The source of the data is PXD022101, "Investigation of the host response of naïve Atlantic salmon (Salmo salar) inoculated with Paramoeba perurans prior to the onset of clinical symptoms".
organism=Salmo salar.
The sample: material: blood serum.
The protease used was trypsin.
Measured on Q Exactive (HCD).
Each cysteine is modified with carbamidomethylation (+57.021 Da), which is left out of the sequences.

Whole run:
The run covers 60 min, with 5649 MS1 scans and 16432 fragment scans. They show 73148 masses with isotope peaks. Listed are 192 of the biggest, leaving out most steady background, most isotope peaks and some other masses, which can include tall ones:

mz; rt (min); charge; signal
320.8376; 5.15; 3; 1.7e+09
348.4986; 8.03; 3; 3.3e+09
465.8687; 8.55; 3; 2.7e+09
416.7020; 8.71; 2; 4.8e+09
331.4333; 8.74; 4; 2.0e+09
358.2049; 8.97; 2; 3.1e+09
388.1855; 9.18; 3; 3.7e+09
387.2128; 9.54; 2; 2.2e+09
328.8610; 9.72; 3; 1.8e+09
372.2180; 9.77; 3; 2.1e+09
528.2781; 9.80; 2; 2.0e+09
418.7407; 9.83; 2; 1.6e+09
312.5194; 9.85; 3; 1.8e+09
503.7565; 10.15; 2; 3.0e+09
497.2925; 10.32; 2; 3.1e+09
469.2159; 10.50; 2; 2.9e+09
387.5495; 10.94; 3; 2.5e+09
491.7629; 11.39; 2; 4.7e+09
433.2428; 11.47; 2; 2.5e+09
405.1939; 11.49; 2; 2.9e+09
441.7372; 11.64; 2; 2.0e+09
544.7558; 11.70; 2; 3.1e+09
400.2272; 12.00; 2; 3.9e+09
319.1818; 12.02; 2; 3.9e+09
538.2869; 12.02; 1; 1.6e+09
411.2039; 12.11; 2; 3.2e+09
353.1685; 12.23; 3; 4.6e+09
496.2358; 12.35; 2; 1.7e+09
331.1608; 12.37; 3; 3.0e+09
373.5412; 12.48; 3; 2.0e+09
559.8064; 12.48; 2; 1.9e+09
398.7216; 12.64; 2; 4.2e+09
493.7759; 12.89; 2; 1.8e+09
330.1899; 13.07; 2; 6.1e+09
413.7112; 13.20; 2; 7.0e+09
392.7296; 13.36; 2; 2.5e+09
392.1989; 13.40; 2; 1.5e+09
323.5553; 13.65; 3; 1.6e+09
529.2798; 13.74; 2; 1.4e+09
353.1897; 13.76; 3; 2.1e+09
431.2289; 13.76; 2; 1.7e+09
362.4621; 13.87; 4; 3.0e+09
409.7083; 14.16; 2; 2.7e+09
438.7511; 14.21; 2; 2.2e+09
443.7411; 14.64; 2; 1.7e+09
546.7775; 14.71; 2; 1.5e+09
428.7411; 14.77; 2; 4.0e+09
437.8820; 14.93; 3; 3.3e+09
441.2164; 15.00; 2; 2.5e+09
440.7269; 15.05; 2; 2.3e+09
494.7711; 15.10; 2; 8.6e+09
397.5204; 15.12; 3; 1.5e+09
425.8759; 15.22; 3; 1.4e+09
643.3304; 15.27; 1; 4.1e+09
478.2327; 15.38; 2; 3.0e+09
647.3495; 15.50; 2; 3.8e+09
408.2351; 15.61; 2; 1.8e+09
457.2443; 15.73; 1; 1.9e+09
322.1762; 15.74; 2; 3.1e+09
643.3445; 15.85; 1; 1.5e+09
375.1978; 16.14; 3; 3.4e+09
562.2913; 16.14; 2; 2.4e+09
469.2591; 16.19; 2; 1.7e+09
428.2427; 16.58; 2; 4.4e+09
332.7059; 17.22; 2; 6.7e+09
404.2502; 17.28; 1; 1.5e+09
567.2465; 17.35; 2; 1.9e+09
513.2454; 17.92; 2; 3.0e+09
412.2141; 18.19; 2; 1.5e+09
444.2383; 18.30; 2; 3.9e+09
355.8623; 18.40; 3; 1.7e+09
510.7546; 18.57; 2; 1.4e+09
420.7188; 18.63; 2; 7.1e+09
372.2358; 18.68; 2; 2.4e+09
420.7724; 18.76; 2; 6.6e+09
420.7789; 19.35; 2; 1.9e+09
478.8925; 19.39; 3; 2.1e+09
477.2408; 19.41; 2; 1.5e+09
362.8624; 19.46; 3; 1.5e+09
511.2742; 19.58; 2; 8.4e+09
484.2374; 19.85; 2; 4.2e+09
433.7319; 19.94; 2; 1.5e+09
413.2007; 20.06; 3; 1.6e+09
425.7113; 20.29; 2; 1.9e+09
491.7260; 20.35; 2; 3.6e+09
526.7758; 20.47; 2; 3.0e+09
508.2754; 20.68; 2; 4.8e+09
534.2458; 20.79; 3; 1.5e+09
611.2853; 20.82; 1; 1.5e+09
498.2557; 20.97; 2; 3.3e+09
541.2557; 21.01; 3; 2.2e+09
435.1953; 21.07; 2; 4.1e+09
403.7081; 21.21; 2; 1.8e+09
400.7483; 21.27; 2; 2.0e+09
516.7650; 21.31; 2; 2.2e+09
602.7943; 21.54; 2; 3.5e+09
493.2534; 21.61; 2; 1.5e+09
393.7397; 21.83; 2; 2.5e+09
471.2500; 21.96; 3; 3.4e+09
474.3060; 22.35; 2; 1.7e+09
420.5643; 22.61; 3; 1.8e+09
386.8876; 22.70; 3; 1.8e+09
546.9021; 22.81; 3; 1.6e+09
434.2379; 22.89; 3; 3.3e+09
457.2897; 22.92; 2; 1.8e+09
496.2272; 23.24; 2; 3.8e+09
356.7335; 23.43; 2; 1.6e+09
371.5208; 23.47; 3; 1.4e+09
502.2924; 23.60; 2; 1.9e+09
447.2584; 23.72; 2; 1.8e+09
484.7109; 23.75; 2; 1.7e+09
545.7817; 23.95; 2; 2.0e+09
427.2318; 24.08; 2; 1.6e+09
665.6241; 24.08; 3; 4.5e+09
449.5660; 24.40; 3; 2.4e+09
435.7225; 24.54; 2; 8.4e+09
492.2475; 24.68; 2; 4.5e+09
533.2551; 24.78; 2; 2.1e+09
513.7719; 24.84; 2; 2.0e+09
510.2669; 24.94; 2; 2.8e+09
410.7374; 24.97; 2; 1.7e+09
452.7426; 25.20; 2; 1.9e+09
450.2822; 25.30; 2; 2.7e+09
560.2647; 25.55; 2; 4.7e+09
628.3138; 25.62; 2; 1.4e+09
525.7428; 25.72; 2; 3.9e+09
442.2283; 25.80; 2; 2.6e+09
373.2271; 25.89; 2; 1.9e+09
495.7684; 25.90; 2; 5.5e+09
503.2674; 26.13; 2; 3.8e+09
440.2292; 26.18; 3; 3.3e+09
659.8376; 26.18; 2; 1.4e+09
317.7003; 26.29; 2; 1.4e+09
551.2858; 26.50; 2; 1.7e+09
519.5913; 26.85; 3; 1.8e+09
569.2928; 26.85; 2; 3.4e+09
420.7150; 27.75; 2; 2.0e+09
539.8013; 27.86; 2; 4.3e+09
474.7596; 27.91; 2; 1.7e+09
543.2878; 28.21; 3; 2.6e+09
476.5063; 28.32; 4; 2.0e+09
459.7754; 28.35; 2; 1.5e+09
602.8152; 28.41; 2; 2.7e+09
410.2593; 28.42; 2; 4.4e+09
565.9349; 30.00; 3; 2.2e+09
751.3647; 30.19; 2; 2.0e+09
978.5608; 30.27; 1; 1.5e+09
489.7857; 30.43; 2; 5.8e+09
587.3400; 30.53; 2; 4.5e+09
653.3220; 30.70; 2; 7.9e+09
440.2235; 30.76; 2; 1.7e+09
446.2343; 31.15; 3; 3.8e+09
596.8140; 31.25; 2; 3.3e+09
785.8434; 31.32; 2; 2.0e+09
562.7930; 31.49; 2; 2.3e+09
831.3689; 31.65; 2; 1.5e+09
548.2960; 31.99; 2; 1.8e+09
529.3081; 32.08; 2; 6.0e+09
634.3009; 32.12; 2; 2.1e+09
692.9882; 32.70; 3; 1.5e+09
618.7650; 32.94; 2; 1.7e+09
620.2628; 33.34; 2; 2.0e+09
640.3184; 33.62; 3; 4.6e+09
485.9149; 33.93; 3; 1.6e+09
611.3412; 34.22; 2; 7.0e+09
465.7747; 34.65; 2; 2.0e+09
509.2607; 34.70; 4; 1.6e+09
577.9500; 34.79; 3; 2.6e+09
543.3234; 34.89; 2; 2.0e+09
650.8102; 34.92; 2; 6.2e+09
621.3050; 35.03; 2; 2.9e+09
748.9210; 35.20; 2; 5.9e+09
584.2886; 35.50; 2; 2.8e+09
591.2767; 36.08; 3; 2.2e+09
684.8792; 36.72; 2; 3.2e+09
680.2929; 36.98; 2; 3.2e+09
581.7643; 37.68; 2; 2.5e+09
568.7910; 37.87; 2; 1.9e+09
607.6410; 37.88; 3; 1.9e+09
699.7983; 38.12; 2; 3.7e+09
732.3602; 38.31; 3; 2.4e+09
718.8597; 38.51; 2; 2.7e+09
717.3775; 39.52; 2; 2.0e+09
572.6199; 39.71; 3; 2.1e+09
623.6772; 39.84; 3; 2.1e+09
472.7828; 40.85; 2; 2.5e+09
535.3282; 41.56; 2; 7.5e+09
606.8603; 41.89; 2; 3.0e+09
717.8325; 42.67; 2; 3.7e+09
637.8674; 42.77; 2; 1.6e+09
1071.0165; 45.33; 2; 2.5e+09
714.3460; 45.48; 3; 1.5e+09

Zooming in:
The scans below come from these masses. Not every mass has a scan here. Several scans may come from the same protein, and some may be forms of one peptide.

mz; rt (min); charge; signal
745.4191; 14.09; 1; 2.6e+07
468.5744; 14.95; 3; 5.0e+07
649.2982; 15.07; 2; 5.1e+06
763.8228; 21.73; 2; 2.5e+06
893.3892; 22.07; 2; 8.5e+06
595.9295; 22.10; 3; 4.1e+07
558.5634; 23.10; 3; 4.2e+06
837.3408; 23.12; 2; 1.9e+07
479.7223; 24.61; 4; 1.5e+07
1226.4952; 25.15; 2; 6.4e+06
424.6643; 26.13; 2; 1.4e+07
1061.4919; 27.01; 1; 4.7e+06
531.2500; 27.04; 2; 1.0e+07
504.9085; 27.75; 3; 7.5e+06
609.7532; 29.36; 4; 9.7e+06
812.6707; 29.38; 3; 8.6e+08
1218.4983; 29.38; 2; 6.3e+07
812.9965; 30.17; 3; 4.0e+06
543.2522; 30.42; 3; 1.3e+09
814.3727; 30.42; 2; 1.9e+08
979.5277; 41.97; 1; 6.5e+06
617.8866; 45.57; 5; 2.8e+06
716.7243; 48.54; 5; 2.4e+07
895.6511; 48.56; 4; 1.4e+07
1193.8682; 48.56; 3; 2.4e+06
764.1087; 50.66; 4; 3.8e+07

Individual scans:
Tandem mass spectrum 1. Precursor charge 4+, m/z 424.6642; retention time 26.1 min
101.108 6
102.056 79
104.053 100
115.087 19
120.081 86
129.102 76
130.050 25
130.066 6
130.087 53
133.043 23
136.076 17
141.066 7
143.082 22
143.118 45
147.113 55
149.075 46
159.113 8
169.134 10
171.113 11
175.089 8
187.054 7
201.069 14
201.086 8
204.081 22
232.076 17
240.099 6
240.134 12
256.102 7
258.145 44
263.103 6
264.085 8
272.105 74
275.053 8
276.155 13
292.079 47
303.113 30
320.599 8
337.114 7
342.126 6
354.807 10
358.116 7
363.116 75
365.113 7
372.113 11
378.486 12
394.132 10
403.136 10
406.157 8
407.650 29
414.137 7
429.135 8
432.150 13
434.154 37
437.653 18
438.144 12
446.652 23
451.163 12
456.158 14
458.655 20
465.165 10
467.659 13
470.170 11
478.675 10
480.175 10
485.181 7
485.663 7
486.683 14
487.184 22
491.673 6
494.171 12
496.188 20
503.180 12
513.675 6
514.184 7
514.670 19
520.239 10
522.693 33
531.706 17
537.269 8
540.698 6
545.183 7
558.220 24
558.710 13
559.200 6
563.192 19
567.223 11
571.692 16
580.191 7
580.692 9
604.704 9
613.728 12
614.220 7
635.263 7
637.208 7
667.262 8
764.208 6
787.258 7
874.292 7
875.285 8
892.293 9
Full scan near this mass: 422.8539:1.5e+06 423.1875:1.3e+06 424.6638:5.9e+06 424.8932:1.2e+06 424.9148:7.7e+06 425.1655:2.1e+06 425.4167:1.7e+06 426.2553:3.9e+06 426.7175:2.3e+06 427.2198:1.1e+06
Candidates:
1. MCAAEAAVSDDNFEK, carrying a potassium ion in place of a proton (+37.956 Da) at an undetermined site, probability 90%
Fragment assignments: 147.113 [y1]; 276.155 [y2]; 537.269 [y4]; 403.136 [y6++]; 892.293 [y7]; 446.652 [y7++]; 496.188 [y8++]; 531.706 [y9++]; 567.223 [y10++]; 667.262 [y12++]; 292.079 [b2]; 363.116 [b3]; 434.154 [b4]; 563.192 [b5]; 129.102 [y1-H2O]; 130.087 [y1-NH3]; 258.145 [y2-H2O]; 130.066 [y2-NH3++]; 520.239 [y4-NH3]; 635.263 [y5-NH3]; 787.258 [y6-H2O]; 394.132 [y6-H2O++]; 874.292 [y7-H2O]; 875.285 [y7-NH3]; 437.653 [y7-H2O++]; 438.144 [y7-NH3++]; 487.184 [y8-H2O++]; 522.693 [y9-H2O++]; 558.220 [y10-H2O++]; 558.710 [y10-NH3++]; 545.183 [b5-H2O]; 264.085 [a2]; 406.157 [a4]; 115.087 [int. AA-CO]; 143.082 [int. AA]; 143.118 [int. AV-CO]; 171.113 [int. AV]; 201.086 [int. AE]; 204.081 [int. CA-CO]; 232.076 [int. CA]; 303.113 [int. CAA]; 432.150 [int. CAAE]; 101.108 [immonium K]; 102.056 [immonium E]; 104.053 [immonium M]; 120.081 [immonium F]; 133.043 [immonium C(cam)]

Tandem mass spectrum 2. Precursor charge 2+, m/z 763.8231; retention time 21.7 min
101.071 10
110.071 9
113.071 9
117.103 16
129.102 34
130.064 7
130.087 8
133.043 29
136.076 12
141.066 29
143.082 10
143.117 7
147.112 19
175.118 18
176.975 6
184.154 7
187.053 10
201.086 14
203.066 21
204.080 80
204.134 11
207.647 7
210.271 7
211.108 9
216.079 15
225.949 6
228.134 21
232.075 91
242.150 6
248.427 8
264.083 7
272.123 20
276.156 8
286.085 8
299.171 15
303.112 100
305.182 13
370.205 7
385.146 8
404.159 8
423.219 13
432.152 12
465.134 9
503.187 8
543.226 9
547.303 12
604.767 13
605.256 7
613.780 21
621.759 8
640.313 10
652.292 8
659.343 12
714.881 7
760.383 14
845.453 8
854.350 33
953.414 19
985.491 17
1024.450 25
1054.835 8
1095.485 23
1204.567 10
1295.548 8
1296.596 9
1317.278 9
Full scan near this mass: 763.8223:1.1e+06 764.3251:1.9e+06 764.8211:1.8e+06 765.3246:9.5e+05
Candidates:
1. CAAEAAVSDDNFEK, probability 99%
Fragment assignments: 147.112 [y1]; 276.156 [y2]; 423.219 [y3]; 652.292 [y5]; 854.350 [y7]; 953.414 [y8]; 1024.450 [y9]; 1095.485 [y10]; 1295.548 [y12]; 232.075 [b2]; 303.112 [b3]; 432.152 [b4]; 503.187 [b5]; 129.102 [y1-H2O]; 130.087 [y1-NH3]; 133.043 [a1]; 204.080 [a2]; 404.159 [a4]; 143.082 [int. AA]; 201.086 [int. AE]; 203.066 [int. SD]; 242.150 [int. AAV]; 272.123 [int. AAE]

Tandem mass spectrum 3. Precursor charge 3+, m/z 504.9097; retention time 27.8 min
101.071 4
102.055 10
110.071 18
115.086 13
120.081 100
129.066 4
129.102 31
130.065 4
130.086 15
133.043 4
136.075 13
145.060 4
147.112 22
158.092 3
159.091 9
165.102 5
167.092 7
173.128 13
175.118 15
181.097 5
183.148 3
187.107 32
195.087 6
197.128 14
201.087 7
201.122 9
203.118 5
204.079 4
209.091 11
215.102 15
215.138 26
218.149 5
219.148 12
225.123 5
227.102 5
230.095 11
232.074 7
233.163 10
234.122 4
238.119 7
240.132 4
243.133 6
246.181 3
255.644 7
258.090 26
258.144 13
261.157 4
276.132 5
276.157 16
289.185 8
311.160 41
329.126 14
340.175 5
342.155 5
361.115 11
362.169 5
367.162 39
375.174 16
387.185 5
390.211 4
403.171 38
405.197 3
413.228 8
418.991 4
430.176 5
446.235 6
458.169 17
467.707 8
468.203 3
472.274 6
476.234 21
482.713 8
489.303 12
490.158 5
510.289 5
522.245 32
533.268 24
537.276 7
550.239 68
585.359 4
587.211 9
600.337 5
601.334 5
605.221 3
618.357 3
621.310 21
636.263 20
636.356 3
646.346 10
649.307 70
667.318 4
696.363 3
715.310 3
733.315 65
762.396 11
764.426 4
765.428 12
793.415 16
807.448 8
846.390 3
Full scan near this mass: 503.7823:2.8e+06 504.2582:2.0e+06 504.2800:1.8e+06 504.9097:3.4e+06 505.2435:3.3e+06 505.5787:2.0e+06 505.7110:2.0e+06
Candidates:
1. EPGHFVLPCAEEK, probability 99%
Fragment assignments: 147.112 [y1]; 276.157 [y2]; 405.197 [y3]; 476.234 [y4]; 636.263 [y5]; 733.315 [y6]; 367.162 [y6++]; 227.102 [b2]; 667.318 [b6]; 129.102 [y1-H2O]; 130.086 [y1-NH3]; 258.144 [y2-H2O]; 387.185 [y3-H2O]; 715.310 [y6-H2O]; 209.091 [b2-H2O]; 403.171 [b4-H2O]; 550.239 [b5-H2O]; 649.307 [b6-H2O]; 762.396 [b7-H2O]; 102.055 [a1]; 167.092 [int. GH-CO]; 195.087 [int. GH]; 201.087 [int. AE]; 204.079 [int. CA-CO]; 230.095 [int. PC-CO]; 232.074 [int. CA]; 258.090 [int. PC]; 329.126 [int. PCA]; 342.155 [int. GHF]; 361.115 [int. CAE]; 458.169 [int. PCAE]; 490.158 [int. CAEE]; 587.211 [int. PCAEE]; 110.071 [immonium H]; 120.081 [immonium F]; 133.043 [immonium C(cam)]

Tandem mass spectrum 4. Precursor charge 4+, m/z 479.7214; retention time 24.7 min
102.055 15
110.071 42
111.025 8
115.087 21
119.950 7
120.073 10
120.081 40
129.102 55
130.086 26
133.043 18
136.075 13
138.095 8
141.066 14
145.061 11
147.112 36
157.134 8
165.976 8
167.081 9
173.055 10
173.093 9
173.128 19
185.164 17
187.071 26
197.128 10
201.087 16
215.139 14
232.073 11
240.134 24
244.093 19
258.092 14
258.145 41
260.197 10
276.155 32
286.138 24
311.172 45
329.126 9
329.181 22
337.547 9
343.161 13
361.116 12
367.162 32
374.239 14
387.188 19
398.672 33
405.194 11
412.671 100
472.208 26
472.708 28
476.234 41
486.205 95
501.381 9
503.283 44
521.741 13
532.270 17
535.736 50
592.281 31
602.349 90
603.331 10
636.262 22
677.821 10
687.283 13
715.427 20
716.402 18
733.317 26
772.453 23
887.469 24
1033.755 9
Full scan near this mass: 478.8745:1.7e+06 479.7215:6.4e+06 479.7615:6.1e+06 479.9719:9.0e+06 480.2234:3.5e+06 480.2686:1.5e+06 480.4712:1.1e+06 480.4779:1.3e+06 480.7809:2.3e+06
Compared with scan 3, this peptide measures about 403.15 Da heavier. The peaks in common include scan 3's y1, y2, y3, y4, y5, y6 and y6++.
Candidates:
1. CKDEPGHFVLPCAEEK, probability 99%
Fragment assignments: 147.112 [y1]; 276.155 [y2]; 405.194 [y3]; 476.234 [y4]; 636.262 [y5]; 733.317 [y6]; 367.162 [y6++]; 412.671 [b7++]; 486.205 [b8++]; 535.736 [b9++]; 592.281 [b10++]; 129.102 [y1-H2O]; 130.086 [y1-NH3]; 258.145 [y2-H2O]; 387.188 [y3-H2O]; 133.043 [a1]; 173.093 [int. AE-CO]; 201.087 [int. AE]; 232.073 [int. CA]; 258.092 [int. PC]; 329.126 [int. PCA]; 361.116 [int. CAE]; 102.055 [immonium E]; 110.071 [immonium H]; 120.081 [immonium F]

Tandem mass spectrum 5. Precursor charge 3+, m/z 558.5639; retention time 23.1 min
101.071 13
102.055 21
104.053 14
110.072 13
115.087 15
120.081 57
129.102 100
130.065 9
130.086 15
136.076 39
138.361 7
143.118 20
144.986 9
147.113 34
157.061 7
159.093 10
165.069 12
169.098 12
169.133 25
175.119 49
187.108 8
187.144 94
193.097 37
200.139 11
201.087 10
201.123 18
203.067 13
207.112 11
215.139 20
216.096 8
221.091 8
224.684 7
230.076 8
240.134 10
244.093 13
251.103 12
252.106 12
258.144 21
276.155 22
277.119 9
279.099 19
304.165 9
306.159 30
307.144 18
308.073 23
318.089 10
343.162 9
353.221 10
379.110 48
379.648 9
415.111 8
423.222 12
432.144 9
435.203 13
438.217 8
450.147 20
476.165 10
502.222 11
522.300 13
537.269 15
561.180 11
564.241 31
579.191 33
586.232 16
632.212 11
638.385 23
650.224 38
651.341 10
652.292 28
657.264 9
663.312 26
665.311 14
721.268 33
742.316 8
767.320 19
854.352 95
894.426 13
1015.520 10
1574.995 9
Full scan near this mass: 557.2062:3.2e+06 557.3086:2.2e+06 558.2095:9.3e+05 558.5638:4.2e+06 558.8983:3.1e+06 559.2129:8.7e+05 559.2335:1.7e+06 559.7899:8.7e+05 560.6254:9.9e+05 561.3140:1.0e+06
Relative to scan 1, this peptide measures about 21.96 Da lighter. Shared peaks include that scan's y1, y2 and y4.
Candidates:
1. M[Oxidation]CAAEAAVSDDNFEK, probability 99%
Fragment assignments: 147.113 [y1]; 276.155 [y2]; 423.222 [y3]; 537.269 [y4]; 652.292 [y5]; 767.320 [y6]; 854.352 [y7]; 308.073 [b2]; 379.110 [b3]; 450.147 [b4]; 579.191 [b5]; 650.224 [b6]; 721.268 [b7]; 129.102 [y1-H2O]; 130.086 [y1-NH3]; 258.144 [y2-H2O]; 561.180 [b5-H2O]; 586.232 [b6-CH4SO]; 632.212 [b6-H2O]; 657.264 [b7-CH4SO]; 343.162 [int. AAEA]; 102.055 [immonium E]; 104.053 [immonium M]; 120.081 [immonium F]

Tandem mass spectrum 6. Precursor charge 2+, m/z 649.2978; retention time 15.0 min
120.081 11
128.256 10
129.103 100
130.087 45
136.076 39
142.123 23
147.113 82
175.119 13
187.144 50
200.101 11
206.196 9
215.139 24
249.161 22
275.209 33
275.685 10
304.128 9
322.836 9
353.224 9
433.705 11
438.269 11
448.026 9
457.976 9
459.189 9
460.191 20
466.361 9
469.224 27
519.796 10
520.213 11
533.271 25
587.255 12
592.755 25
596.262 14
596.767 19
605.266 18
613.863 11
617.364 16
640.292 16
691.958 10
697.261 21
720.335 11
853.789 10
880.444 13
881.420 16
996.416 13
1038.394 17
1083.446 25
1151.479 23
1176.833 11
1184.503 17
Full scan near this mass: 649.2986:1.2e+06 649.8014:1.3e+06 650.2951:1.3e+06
Candidates:
1. ITDETDYYKK plus a sodium ion in place of a proton (+21.982 Da), site not determined, probability 90%
Fragment assignments: 147.113 [y1]; 275.209 [y2]; 438.269 [y3]; 1083.446 [y8]; 1184.503 [y9]; 592.755 [y9++]; 215.139 [b2]; 697.261 [b6]; 1151.479 [b9]; 129.103 [y1-H2O]; 130.087 [y1-NH3]; 187.144 [a2]; 640.292 [precursor-H2O++]; 136.076 [immonium Y]

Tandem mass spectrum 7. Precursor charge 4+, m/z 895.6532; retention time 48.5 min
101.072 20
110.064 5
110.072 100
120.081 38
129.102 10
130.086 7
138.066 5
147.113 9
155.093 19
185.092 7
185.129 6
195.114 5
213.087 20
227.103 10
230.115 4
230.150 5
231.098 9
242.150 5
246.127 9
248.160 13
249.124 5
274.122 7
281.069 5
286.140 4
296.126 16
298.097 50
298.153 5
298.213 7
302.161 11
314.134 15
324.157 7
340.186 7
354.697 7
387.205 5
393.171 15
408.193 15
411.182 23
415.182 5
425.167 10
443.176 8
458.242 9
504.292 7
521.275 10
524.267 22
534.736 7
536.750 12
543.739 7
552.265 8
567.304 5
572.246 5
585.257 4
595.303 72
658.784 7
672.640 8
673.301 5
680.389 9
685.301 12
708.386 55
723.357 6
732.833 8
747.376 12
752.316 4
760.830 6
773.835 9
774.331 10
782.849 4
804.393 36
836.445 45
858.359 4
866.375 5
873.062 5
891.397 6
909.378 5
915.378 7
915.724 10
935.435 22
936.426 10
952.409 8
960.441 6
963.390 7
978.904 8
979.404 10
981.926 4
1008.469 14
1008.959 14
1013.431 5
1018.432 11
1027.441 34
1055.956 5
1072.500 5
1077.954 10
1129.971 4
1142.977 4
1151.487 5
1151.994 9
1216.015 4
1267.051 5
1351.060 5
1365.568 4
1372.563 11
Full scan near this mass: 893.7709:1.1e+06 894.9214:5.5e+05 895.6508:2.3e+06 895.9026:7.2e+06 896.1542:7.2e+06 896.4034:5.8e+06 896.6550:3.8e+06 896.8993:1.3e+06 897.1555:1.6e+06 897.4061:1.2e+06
Candidates:
1. HCILAIQPDTEFTPPELDASSFHMGPELCTK + a calcium ion in place of two protons (+37.947 Da) (site open), probability 90%
Fragment assignments: 147.113 [y1]; 248.160 [y2]; 408.193 [y3]; 521.275 [y4]; 747.376 [y6]; 804.393 [y7]; 935.435 [y8]; 1072.500 [y9]; 536.750 [y9++]; 732.833 [y13++]; 1008.469 [y18++]; 672.640 [y18+++]; 1216.015 [y21++]; 915.378 [y24+++]; 298.097 [b2]; 411.182 [b3]; 524.267 [b4]; 595.303 [b5]; 298.153 [b5++]; 708.386 [b6]; 354.697 [b6++]; 836.445 [b7]; 658.784 [b11++]; 782.849 [b13++]; 129.102 [y1-H2O]; 130.086 [y1-NH3]; 230.150 [y2-H2O]; 393.171 [b3-H2O]; 458.242 [b8-H2O++]; 773.835 [b13-H2O++]; 774.331 [b13-NH3++]; 567.304 [a5]; 680.389 [a6]; 891.397 [precursor-NH3++++]; 185.092 [int. PD-CO]; 185.129 [int. LA]; 195.114 [int. PP]; 213.087 [int. PD]; 227.103 [int. PE]; 242.150 [int. IQ]; 246.127 [int. CI-CO]; 249.124 [int. FT]; 274.122 [int. CI]; 296.126 [int. PDT-H2O]; 298.213 [int. ILA]; 314.134 [int. PDT]; 324.157 [int. PPE]; 340.186 [int. PEL]; 387.205 [int. CIL]; 552.265 [int. PPELD]; 101.072 [immonium Q]; 110.072 [immonium H]; 120.081 [immonium F]

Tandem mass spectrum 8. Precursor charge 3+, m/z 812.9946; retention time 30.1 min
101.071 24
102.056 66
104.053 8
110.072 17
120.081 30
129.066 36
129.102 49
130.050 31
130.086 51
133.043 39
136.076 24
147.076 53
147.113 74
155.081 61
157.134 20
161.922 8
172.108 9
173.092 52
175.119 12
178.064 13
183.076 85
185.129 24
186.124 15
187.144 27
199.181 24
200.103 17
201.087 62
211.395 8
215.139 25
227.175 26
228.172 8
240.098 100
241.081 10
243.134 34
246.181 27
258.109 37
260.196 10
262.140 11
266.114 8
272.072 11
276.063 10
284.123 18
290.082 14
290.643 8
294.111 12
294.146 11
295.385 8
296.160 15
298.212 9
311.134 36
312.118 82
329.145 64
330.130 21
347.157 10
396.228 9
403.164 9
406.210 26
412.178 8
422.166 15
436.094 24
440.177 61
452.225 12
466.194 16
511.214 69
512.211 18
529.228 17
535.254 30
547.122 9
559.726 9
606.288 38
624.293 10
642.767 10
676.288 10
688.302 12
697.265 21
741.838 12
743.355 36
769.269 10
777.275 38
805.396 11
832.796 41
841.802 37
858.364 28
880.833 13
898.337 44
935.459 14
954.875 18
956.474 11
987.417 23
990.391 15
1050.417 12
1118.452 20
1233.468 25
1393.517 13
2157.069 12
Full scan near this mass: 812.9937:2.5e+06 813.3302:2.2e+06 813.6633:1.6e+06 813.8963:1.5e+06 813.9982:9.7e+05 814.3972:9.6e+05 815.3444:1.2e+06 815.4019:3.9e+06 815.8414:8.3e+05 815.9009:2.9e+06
Candidates:
1. EAEQALLQ[Deamidated]CCDMEDHAECVK, probability 99%
Fragment assignments: 147.113 [y1]; 246.181 [y2]; 406.210 [y3]; 535.254 [y4]; 606.288 [y5]; 743.355 [y6]; 858.364 [y7]; 987.417 [y8]; 1118.452 [y9]; 559.726 [y9++]; 1233.468 [y10]; 1393.517 [y11]; 697.265 [y11++]; 777.275 [y12++]; 841.802 [y13++]; 898.337 [y14++]; 954.875 [y15++]; 990.391 [y16++]; 201.087 [b2]; 330.130 [b3]; 529.228 [b5]; 129.102 [y1-H2O]; 130.086 [y1-NH3]; 832.796 [y13-H2O++]; 183.076 [b2-H2O]; 312.118 [b3-H2O]; 440.177 [b4-H2O]; 511.214 [b5-H2O]; 624.293 [b6-H2O]; 102.056 [a1]; 173.092 [a2]; 157.134 [int. AL-CO]; 172.108 [int. QA-CO]; 185.129 [int. AL]; 199.181 [int. LL-CO]; 200.103 [int. QA]; 215.139 [int. LQ[Deamidated]-CO]; 227.175 [int. LL]; 240.098 [int. EQ-H2O]; 243.134 [int. LQ[Deamidated]]; 258.109 [int. EQ]; 276.063 [int. CD]; 290.082 [int. Q[Deamidated]C]; 298.212 [int. ALL]; 311.134 [int. AEQ-H2O]; 329.145 [int. AEQ]; 403.164 [int. LQ[Deamidated]C]; 436.094 [int. CCD]; 101.071 [immonium Q]; 104.053 [immonium M]; 110.072 [immonium H]; 133.043 [immonium C(cam)]

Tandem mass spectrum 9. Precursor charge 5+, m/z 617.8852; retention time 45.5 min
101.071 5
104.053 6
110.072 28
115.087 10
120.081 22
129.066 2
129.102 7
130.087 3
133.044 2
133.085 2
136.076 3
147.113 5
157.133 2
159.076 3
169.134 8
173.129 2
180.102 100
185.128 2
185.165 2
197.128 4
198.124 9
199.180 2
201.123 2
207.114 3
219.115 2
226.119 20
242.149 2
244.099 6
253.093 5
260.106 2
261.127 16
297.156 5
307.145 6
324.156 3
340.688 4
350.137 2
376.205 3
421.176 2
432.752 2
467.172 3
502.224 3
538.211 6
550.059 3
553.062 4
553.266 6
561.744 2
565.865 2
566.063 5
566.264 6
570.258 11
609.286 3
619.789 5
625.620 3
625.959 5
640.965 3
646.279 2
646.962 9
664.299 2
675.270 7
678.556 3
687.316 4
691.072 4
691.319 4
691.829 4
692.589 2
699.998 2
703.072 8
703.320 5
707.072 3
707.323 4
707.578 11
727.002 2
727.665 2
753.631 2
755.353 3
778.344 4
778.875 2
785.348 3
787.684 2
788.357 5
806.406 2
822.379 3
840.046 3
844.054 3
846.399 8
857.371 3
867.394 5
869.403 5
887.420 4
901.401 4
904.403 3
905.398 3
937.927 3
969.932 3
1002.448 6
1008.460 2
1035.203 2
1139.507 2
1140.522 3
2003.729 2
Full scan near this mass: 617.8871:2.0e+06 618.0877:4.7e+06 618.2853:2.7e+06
Candidates:
1. IM[Oxidation]PQASFDQLHM[Oxidation]VSETVHDVLHACCK, probability 99%
Fragment assignments: 147.113 [y1]; 307.145 [y2]; 467.172 [y3]; 538.211 [y4]; 675.270 [y5]; 788.357 [y6]; 887.420 [y7]; 1002.448 [y8]; 1139.507 [y9]; 570.258 [y9++]; 619.789 [y10++]; 778.344 [y13++]; 901.401 [y15++]; 969.932 [y16++]; 646.962 [y16+++]; 867.394 [y22+++]; 565.865 [y24^5]; 261.127 [b2]; 129.102 [y1-H2O]; 130.087 [y1-NH3]; 561.744 [y9-NH3++]; 869.403 [y15-CH4SO++]; 197.128 [b2-CH4SO]; 707.323 [b12-H2O++]; 1140.522 [b20-H2O++]; 297.156 [int. PQA]; 350.137 [int. SFD]; 646.279 [int. PQASFD]; 101.071 [immonium Q]; 104.053 [immonium M]; 110.072 [immonium H]; 120.081 [immonium F]; 133.044 [immonium C(cam)]; 566.063 [y24^5 isotope]; 566.264 [y24^5 2nd isotope]

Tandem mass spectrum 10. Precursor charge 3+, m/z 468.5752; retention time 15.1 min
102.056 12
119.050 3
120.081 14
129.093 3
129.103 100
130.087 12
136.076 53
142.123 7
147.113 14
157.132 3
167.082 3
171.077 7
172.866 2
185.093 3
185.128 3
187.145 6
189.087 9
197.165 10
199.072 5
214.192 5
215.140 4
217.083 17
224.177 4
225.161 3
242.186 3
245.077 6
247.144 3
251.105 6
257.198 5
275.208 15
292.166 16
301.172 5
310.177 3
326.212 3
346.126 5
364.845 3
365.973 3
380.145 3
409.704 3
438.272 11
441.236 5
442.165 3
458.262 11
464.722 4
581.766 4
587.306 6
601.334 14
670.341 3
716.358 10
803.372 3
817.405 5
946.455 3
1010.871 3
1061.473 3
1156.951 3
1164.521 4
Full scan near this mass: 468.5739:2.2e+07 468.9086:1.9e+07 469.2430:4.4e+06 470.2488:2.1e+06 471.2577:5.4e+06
Compared with scan 6, this peptide measures about 106.12 Da heavier. Shared peaks include scan 6's y1, y2 and y3. Moved by the same mass: scan 6's b6 to 803.372 (b7 here).
Candidates:
1. KITDETDYYKK, probability 99%
Fragment assignments: 147.113 [y1]; 275.208 [y2]; 438.272 [y3]; 601.334 [y4]; 301.172 [y4++]; 716.358 [y5]; 817.405 [y6]; 946.455 [y7]; 1061.473 [y8]; 581.766 [y9++]; 242.186 [b2]; 458.262 [b4]; 587.306 [b5]; 803.372 [b7]; 129.103 [y1-H2O]; 130.087 [y1-NH3]; 257.198 [y2-H2O]; 464.722 [y7-H2O++]; 224.177 [b2-H2O]; 225.161 [b2-NH3]; 326.212 [b3-NH3]; 441.236 [b4-NH3]; 670.341 [b6-H2O]; 214.192 [a2]; 187.145 [int. IT-CO]; 189.087 [int. TD-CO]; 199.072 [int. TD-H2O]; 215.140 [int. IT]; 217.083 [int. TD]; 245.077 [int. DE]; 292.166 [int. YK]; 346.126 [int. TDE]; 380.145 [int. TDY]; 102.056 [immonium E]; 136.076 [immonium Y]

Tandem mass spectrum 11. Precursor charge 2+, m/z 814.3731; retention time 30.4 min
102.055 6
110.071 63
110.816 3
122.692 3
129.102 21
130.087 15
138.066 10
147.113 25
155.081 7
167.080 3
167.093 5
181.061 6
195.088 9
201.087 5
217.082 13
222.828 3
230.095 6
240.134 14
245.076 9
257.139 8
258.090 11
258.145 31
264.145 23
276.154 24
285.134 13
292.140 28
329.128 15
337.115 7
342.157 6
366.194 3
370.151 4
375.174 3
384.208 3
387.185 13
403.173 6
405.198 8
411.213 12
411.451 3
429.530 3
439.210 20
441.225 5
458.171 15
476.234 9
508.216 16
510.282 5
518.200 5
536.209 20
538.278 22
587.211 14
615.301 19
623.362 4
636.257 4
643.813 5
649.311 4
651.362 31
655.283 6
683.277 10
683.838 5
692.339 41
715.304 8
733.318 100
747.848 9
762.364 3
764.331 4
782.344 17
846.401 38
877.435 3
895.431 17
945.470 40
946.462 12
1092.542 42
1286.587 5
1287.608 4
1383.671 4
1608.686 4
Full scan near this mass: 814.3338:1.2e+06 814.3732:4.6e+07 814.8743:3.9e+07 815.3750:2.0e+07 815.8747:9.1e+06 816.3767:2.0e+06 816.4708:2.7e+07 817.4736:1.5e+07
Compared with scan 3, the neutral mass is about 115.02 Da heavier. Recurring here: scan 3's y1, y2, y3, y4 and y6. Shifted by that mass: that scan's b6 to 782.344 (b7 here).
Candidates:
1. DEPGHFVLPCAEEK, probability 99%
Fragment assignments: 147.113 [y1]; 276.154 [y2]; 405.198 [y3]; 476.234 [y4]; 733.318 [y6]; 846.401 [y7]; 945.470 [y8]; 1092.542 [y9]; 615.301 [y10++]; 643.813 [y11++]; 1383.671 [y12]; 692.339 [y12++]; 245.076 [b2]; 536.209 [b5]; 683.277 [b6]; 782.344 [b7]; 895.431 [b8]; 129.102 [y1-H2O]; 130.087 [y1-NH3]; 258.145 [y2-H2O]; 387.185 [y3-H2O]; 715.304 [y6-H2O]; 747.848 [y13-H2O++]; 518.200 [b5-H2O]; 764.331 [b7-H2O]; 439.210 [b8-H2O++]; 217.082 [a2]; 508.216 [a5]; 655.283 [a6]; 155.081 [int. PG]; 167.093 [int. GH-CO]; 195.088 [int. GH]; 201.087 [int. AE]; 230.095 [int. PC-CO]; 257.139 [int. HF-CO]; 258.090 [int. PC]; 285.134 [int. HF]; 292.140 [int. PGH]; 329.128 [int. PCA]; 342.157 [int. GHF]; 441.225 [int. GHFV]; 458.171 [int. PCAE]; 538.278 [int. PGHFV]; 587.211 [int. PCAEE]; 651.362 [int. PGHFVL]; 102.055 [immonium E]; 110.071 [immonium H]

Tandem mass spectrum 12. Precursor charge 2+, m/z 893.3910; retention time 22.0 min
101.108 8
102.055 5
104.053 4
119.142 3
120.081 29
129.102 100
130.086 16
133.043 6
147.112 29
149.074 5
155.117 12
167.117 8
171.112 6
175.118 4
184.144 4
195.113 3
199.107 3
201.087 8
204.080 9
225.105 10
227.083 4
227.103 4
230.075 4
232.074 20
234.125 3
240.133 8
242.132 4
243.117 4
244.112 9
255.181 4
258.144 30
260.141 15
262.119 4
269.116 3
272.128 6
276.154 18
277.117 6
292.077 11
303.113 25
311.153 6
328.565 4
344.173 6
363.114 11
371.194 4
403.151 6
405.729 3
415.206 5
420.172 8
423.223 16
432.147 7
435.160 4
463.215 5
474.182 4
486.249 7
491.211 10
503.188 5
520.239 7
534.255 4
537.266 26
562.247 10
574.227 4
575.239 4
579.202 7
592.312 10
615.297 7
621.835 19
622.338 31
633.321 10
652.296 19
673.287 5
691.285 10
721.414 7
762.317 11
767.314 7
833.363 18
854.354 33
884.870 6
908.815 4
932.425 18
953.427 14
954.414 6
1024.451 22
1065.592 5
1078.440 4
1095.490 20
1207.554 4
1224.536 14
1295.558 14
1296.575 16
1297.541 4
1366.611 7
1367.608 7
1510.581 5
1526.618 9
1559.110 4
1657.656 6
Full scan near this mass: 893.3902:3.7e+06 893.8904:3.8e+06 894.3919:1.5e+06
Against scan 2, the neutral mass is about 259.14 Da heavier. Shared peaks include scan 2's y2, y3, y5, y7, y8, y9, y10 and y12. Moved by the same mass: scan 2's b2 to 491.211 (b4 here), b3 to 562.247 (b5 here), b4 to 691.285 (b6 here), b5 to 762.317 (b7 here).
Candidates:
1. KMCAAEAAVSDDNFEK, probability 99%
Fragment assignments: 147.112 [y1]; 276.154 [y2]; 423.223 [y3]; 537.266 [y4]; 652.296 [y5]; 767.314 [y6]; 854.354 [y7]; 953.427 [y8]; 1024.451 [y9]; 1095.490 [y10]; 1224.536 [y11]; 1295.558 [y12]; 1366.611 [y13]; 1526.618 [y14]; 1657.656 [y15]; 260.141 [b2]; 420.172 [b3]; 491.211 [b4]; 562.247 [b5]; 691.285 [b6]; 762.317 [b7]; 833.363 [b8]; 932.425 [b9]; 129.102 [y1-H2O]; 130.086 [y1-NH3]; 258.144 [y2-H2O]; 520.239 [y4-NH3]; 242.132 [b2-H2O]; 243.117 [b2-NH3]; 403.151 [b3-NH3]; 474.182 [b4-NH3]; 673.287 [b6-H2O]; 101.108 [a1]; 463.215 [a4]; 884.870 [precursor-NH3++]; 171.112 [int. AV]; 201.087 [int. AE]; 204.080 [int. CA-CO]; 230.075 [int. DN]; 232.074 [int. CA]; 234.125 [int. NF-CO]; 262.119 [int. NF]; 277.117 [int. FE]; 292.077 [int. MC]; 303.113 [int. CAA]; 363.114 [int. MCA]; 371.194 [int. EAAV]; 102.055 [immonium E]; 104.053 [immonium M]; 120.081 [immonium F]; 133.043 [immonium C(cam)]; 1367.608 [y13 isotope]

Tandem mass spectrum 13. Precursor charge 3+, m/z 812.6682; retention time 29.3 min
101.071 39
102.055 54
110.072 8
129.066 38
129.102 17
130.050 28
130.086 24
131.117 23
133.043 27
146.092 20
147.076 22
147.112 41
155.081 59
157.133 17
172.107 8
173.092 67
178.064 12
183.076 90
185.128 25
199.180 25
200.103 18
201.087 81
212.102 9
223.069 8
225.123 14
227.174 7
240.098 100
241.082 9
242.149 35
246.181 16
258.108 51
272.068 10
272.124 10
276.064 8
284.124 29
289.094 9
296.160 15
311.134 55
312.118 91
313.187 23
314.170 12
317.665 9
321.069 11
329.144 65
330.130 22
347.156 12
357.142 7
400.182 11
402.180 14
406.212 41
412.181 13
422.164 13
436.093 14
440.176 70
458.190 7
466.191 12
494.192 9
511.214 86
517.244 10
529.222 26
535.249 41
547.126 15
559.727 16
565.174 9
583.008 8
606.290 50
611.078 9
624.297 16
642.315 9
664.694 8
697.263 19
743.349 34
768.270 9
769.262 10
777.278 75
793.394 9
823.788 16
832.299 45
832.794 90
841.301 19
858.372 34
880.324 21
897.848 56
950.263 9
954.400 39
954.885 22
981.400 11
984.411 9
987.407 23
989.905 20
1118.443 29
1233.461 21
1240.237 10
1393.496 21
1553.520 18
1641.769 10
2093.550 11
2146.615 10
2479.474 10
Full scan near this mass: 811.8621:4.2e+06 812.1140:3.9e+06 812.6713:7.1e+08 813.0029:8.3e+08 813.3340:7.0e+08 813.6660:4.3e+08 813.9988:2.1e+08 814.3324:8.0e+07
Relative to scan 8, the neutral mass is about 0.98 Da lighter. Recurring here: scan 8's y6, y7, y8, y9, y9++, y11, y11++ and y12++. Shifted by that mass, divided by the ion's charge: that scan's y13++ to 841.301, y14++ to 897.848, y15++ to 954.400, y16++ to 989.905.
Candidates:
1. EAEQALLQCCDMEDHAECVK, probability 99%
Fragment assignments: 147.112 [y1]; 246.181 [y2]; 406.212 [y3]; 535.249 [y4]; 606.290 [y5]; 743.349 [y6]; 858.372 [y7]; 987.407 [y8]; 1118.443 [y9]; 559.727 [y9++]; 1393.496 [y11]; 697.263 [y11++]; 1553.520 [y12]; 777.278 [y12++]; 841.301 [y13++]; 897.848 [y14++]; 954.400 [y15++]; 989.905 [y16++]; 201.087 [b2]; 330.130 [b3]; 458.190 [b4]; 529.222 [b5]; 642.315 [b6]; 129.102 [y1-H2O]; 130.086 [y1-NH3]; 517.244 [y4-H2O]; 768.270 [y12-H2O++]; 832.299 [y13-H2O++]; 832.794 [y13-NH3++]; 981.400 [y16-NH3++]; 183.076 [b2-H2O]; 312.118 [b3-H2O]; 440.176 [b4-H2O]; 511.214 [b5-H2O]; 624.297 [b6-H2O]; 102.055 [a1]; 173.092 [a2]; 157.133 [int. AL-CO]; 172.107 [int. QA-CO]; 185.128 [int. AL]; 199.180 [int. LL-CO]; 200.103 [int. QA]; 227.174 [int. LL]; 240.098 [int. EQ-H2O]; 242.149 [int. LQ]; 258.108 [int. EQ]; 276.064 [int. CD]; 289.094 [int. QC]; 311.134 [int. AEQ-H2O]; 313.187 [int. QAL]; 321.069 [int. CC]; 329.144 [int. AEQ]; 400.182 [int. AEQA]; 402.180 [int. LQC]; 436.093 [int. CCD]; 101.071 [immonium Q]; 110.072 [immonium H]; 133.043 [immonium C(cam)]

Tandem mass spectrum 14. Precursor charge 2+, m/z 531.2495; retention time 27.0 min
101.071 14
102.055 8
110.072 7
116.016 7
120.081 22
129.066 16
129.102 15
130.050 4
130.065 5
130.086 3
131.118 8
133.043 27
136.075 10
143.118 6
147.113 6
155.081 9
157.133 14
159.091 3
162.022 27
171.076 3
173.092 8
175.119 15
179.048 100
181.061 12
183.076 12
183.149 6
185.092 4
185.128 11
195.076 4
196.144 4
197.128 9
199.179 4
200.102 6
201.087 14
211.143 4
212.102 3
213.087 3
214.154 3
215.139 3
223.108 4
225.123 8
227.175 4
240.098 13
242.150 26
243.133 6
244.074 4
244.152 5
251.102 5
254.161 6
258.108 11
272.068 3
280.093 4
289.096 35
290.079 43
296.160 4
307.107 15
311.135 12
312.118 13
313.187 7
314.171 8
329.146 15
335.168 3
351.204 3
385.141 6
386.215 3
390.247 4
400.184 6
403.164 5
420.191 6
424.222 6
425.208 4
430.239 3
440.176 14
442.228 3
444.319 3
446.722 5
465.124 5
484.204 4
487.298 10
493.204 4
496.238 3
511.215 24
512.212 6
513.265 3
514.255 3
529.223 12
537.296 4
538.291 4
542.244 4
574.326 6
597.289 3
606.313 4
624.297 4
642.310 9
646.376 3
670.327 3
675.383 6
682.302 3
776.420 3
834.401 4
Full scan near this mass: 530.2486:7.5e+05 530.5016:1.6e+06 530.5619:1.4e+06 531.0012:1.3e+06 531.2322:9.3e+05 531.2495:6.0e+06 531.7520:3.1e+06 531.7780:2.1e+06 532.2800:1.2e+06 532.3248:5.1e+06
Compared with scan 13, this peptide measures about 1374.50 Da lighter. Recurring here: scan 13's b2, b5 and b6.
Candidates:
1. EAEQALLQC, probability 98%
Fragment assignments: 179.048 [y1]; 307.107 [y2]; 420.191 [y3]; 201.087 [b2]; 529.223 [b5]; 642.310 [b6]; 289.096 [y2-H2O]; 290.079 [y2-NH3]; 403.164 [y3-NH3]; 183.076 [b2-H2O]; 312.118 [b3-H2O]; 440.176 [b4-H2O]; 511.215 [b5-H2O]; 624.297 [b6-H2O]; 102.055 [a1]; 173.092 [a2]; 311.135 [int. AEQ-H2O]; 313.187 [int. QAL]; 329.146 [int. AEQ]; 400.184 [int. AEQA]; 442.228 [int. EQAL]; 101.071 [immonium Q]; 133.043 [immonium C(cam)]

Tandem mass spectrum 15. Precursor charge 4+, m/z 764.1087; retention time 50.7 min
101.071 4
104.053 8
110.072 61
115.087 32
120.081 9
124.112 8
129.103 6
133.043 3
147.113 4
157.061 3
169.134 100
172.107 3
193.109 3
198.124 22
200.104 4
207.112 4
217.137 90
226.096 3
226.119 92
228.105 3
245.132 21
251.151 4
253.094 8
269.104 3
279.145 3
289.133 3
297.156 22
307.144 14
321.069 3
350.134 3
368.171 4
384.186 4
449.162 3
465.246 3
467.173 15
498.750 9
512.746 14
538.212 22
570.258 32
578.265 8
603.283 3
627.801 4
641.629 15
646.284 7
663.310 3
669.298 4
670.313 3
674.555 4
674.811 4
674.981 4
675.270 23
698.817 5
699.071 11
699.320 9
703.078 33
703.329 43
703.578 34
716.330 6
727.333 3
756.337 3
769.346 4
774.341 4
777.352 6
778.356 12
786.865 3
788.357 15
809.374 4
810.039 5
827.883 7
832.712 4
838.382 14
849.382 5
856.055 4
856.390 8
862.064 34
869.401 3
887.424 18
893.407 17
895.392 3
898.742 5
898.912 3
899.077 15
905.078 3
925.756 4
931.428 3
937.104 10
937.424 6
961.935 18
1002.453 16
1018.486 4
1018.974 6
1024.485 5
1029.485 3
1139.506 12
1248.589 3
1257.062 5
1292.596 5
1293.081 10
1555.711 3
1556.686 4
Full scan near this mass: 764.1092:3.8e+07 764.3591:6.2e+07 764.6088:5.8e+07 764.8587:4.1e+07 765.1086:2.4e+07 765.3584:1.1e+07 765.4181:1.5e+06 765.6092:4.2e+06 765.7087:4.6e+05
Compared with scan 9, this peptide measures about 31.98 Da lighter. Recurring here: that scan's y4, y5, y6, y7, y8, y9, y9++ and y13++.
Candidates:
1. IMPQASFDQLHMVSETVHDVLHACCK, probability 99%
Fragment assignments: 147.113 [y1]; 307.144 [y2]; 467.173 [y3]; 538.212 [y4]; 675.270 [y5]; 788.357 [y6]; 887.424 [y7]; 1002.453 [y8]; 1139.506 [y9]; 570.258 [y9++]; 670.313 [y11++]; 1555.711 [y13]; 778.356 [y13++]; 827.883 [y14++]; 893.407 [y15++]; 961.935 [y16++]; 641.629 [y16+++]; 809.374 [y20+++]; 1257.062 [y21++]; 838.382 [y21+++]; 1292.596 [y22++]; 862.064 [y22+++]; 937.104 [y24+++]; 703.078 [y24++++]; 245.132 [b2]; 129.103 [y1-H2O]; 289.133 [y2-H2O]; 449.162 [y3-H2O]; 769.346 [y13-H2O++]; 849.382 [b15-NH3++]; 217.137 [a2]; 172.107 [int. QA-CO]; 198.124 [int. PQ-CO]; 200.104 [int. QA]; 226.119 [int. PQ]; 251.151 [int. LH]; 253.094 [int. HD]; 297.156 [int. PQA]; 321.069 [int. CC]; 350.134 [int. SFD]; 384.186 [int. PQAS]; 465.246 [int. HDVL]; 646.284 [int. PQASFD]; 101.071 [immonium Q]; 104.053 [immonium M]; 110.072 [immonium H]; 120.081 [immonium F]; 133.043 [immonium C(cam)]; 703.329 [y24++++ isotope]; 703.578 [y24++++ 2nd isotope]

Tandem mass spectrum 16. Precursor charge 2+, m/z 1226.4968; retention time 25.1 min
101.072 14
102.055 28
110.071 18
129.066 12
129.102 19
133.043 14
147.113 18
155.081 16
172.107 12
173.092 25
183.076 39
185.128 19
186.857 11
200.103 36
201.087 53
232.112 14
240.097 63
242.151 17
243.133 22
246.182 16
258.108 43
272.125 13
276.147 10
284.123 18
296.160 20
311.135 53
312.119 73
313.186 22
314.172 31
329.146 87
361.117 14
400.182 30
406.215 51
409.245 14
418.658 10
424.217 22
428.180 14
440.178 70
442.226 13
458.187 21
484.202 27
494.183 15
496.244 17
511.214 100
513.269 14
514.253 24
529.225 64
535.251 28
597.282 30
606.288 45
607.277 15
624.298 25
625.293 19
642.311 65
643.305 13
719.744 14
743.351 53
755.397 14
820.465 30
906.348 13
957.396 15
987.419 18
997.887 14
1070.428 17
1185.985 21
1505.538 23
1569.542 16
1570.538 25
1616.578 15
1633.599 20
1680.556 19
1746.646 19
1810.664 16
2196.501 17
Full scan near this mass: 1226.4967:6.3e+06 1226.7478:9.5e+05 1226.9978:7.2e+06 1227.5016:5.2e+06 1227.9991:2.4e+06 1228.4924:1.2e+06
Relative to scan 13, the neutral mass is about 16.00 Da heavier. Shared peaks include that scan's b6, y1, y2, y3, y4, y5, y6 and y8. Shifted by that mass: that scan's y12 to 1569.542.
Candidates:
1. EAEQALLQCCDM[Oxidation]EDHAECVK, probability 95%
Fragment assignments: 147.113 [y1]; 246.182 [y2]; 406.215 [y3]; 535.251 [y4]; 606.288 [y5]; 743.351 [y6]; 987.419 [y8]; 1569.542 [y12]; 1810.664 [y14]; 201.087 [b2]; 458.187 [b4]; 529.225 [b5]; 642.311 [b6]; 755.397 [b7]; 129.102 [y1-H2O]; 1505.538 [y12-CH4SO]; 1633.599 [y13-CH4SO]; 1680.556 [y13-NH3]; 183.076 [b2-H2O]; 312.119 [b3-H2O]; 440.178 [b4-H2O]; 511.214 [b5-H2O]; 624.298 [b6-H2O]; 625.293 [b6-NH3]; 102.055 [a1]; 173.092 [a2]; 172.107 [int. QA-CO]; 185.128 [int. AL]; 200.103 [int. QA]; 240.097 [int. EQ-H2O]; 242.151 [int. LQ]; 258.108 [int. EQ]; 311.135 [int. AEQ-H2O]; 313.186 [int. QAL]; 329.146 [int. AEQ]; 361.117 [int. AEC]; 400.182 [int. AEQA]; 442.226 [int. EQAL]; 101.072 [immonium Q]; 110.071 [immonium H]; 133.043 [immonium C(cam)]; 1570.538 [y12 isotope]

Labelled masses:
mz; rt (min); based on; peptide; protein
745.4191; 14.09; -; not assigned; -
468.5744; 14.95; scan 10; KITDETDYYKK; alb2 (or a close relative)
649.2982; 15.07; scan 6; ITDETDYYKK plus a sodium ion in place of a proton (+21.982 Da), site not determined; alb2 (or a close relative)
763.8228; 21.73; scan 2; CAAEAAVSDDNFEK; alb2
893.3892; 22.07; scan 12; KMCAAEAAVSDDNFEK; alb2
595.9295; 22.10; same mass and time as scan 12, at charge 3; KMCAAEAAVSDDNFEK; alb2
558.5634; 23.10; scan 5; M[Oxidation]CAAEAAVSDDNFEK; alb2
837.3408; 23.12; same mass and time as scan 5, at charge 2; M[Oxidation]CAAEAAVSDDNFEK; alb2
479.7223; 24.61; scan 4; CKDEPGHFVLPCAEEK; alb2
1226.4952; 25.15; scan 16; EAEQALLQCCDM[Oxidation]EDHAECVK; alb2 (or a close relative)
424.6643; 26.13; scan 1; MCAAEAAVSDDNFEK, carrying a potassium ion in place of a proton (+37.956 Da) at an undetermined site; alb2
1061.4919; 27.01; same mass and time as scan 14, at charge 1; EAEQALLQC; alb2 (or a close relative)
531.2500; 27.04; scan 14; EAEQALLQC; alb2 (or a close relative)
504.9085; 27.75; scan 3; EPGHFVLPCAEEK; alb2
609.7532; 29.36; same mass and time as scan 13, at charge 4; EAEQALLQCCDMEDHAECVK; alb2 (or a close relative)
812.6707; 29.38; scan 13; EAEQALLQCCDMEDHAECVK; alb2 (or a close relative)
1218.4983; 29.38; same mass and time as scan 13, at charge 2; EAEQALLQCCDMEDHAECVK; alb2 (or a close relative)
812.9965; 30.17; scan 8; EAEQALLQ[Deamidated]CCDMEDHAECVK; alb2 (or a close relative)
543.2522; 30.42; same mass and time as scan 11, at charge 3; DEPGHFVLPCAEEK; alb2
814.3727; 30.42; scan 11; DEPGHFVLPCAEEK; alb2
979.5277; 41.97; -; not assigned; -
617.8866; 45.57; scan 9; IM[Oxidation]PQASFDQLHM[Oxidation]VSETVHDVLHACCK; alb2 (or a close relative)
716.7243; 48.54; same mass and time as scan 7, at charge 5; HCILAIQPDTEFTPPELDASSFHMGPELCTK plus a calcium ion in place of two protons (+37.947 Da), site not determined; alb2 (or a close relative)
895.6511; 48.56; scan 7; HCILAIQPDTEFTPPELDASSFHMGPELCTK with a calcium ion in place of two protons (+37.947 Da) (unlocalised); alb2 (or a close relative)
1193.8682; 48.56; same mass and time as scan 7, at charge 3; HCILAIQPDTEFTPPELDASSFHMGPELCTK and a calcium ion in place of two protons (+37.947 Da), position not fixed by the fragments; alb2 (or a close relative)
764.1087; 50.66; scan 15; IMPQASFDQLHMVSETVHDVLHACCK; alb2 (or a close relative)

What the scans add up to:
- Scans 1, 2, 3, 4, 5, 6, 7, 8, 9, 10, 11, 12, 13, 14, 15 and 16: 12 peptides of Albumin 2 (alb2, Q03156). These scans cover residues 372-391, 402-427, 436-475 and 509-539 of its 608 residues. 6 of the peptides could also come from a close relative.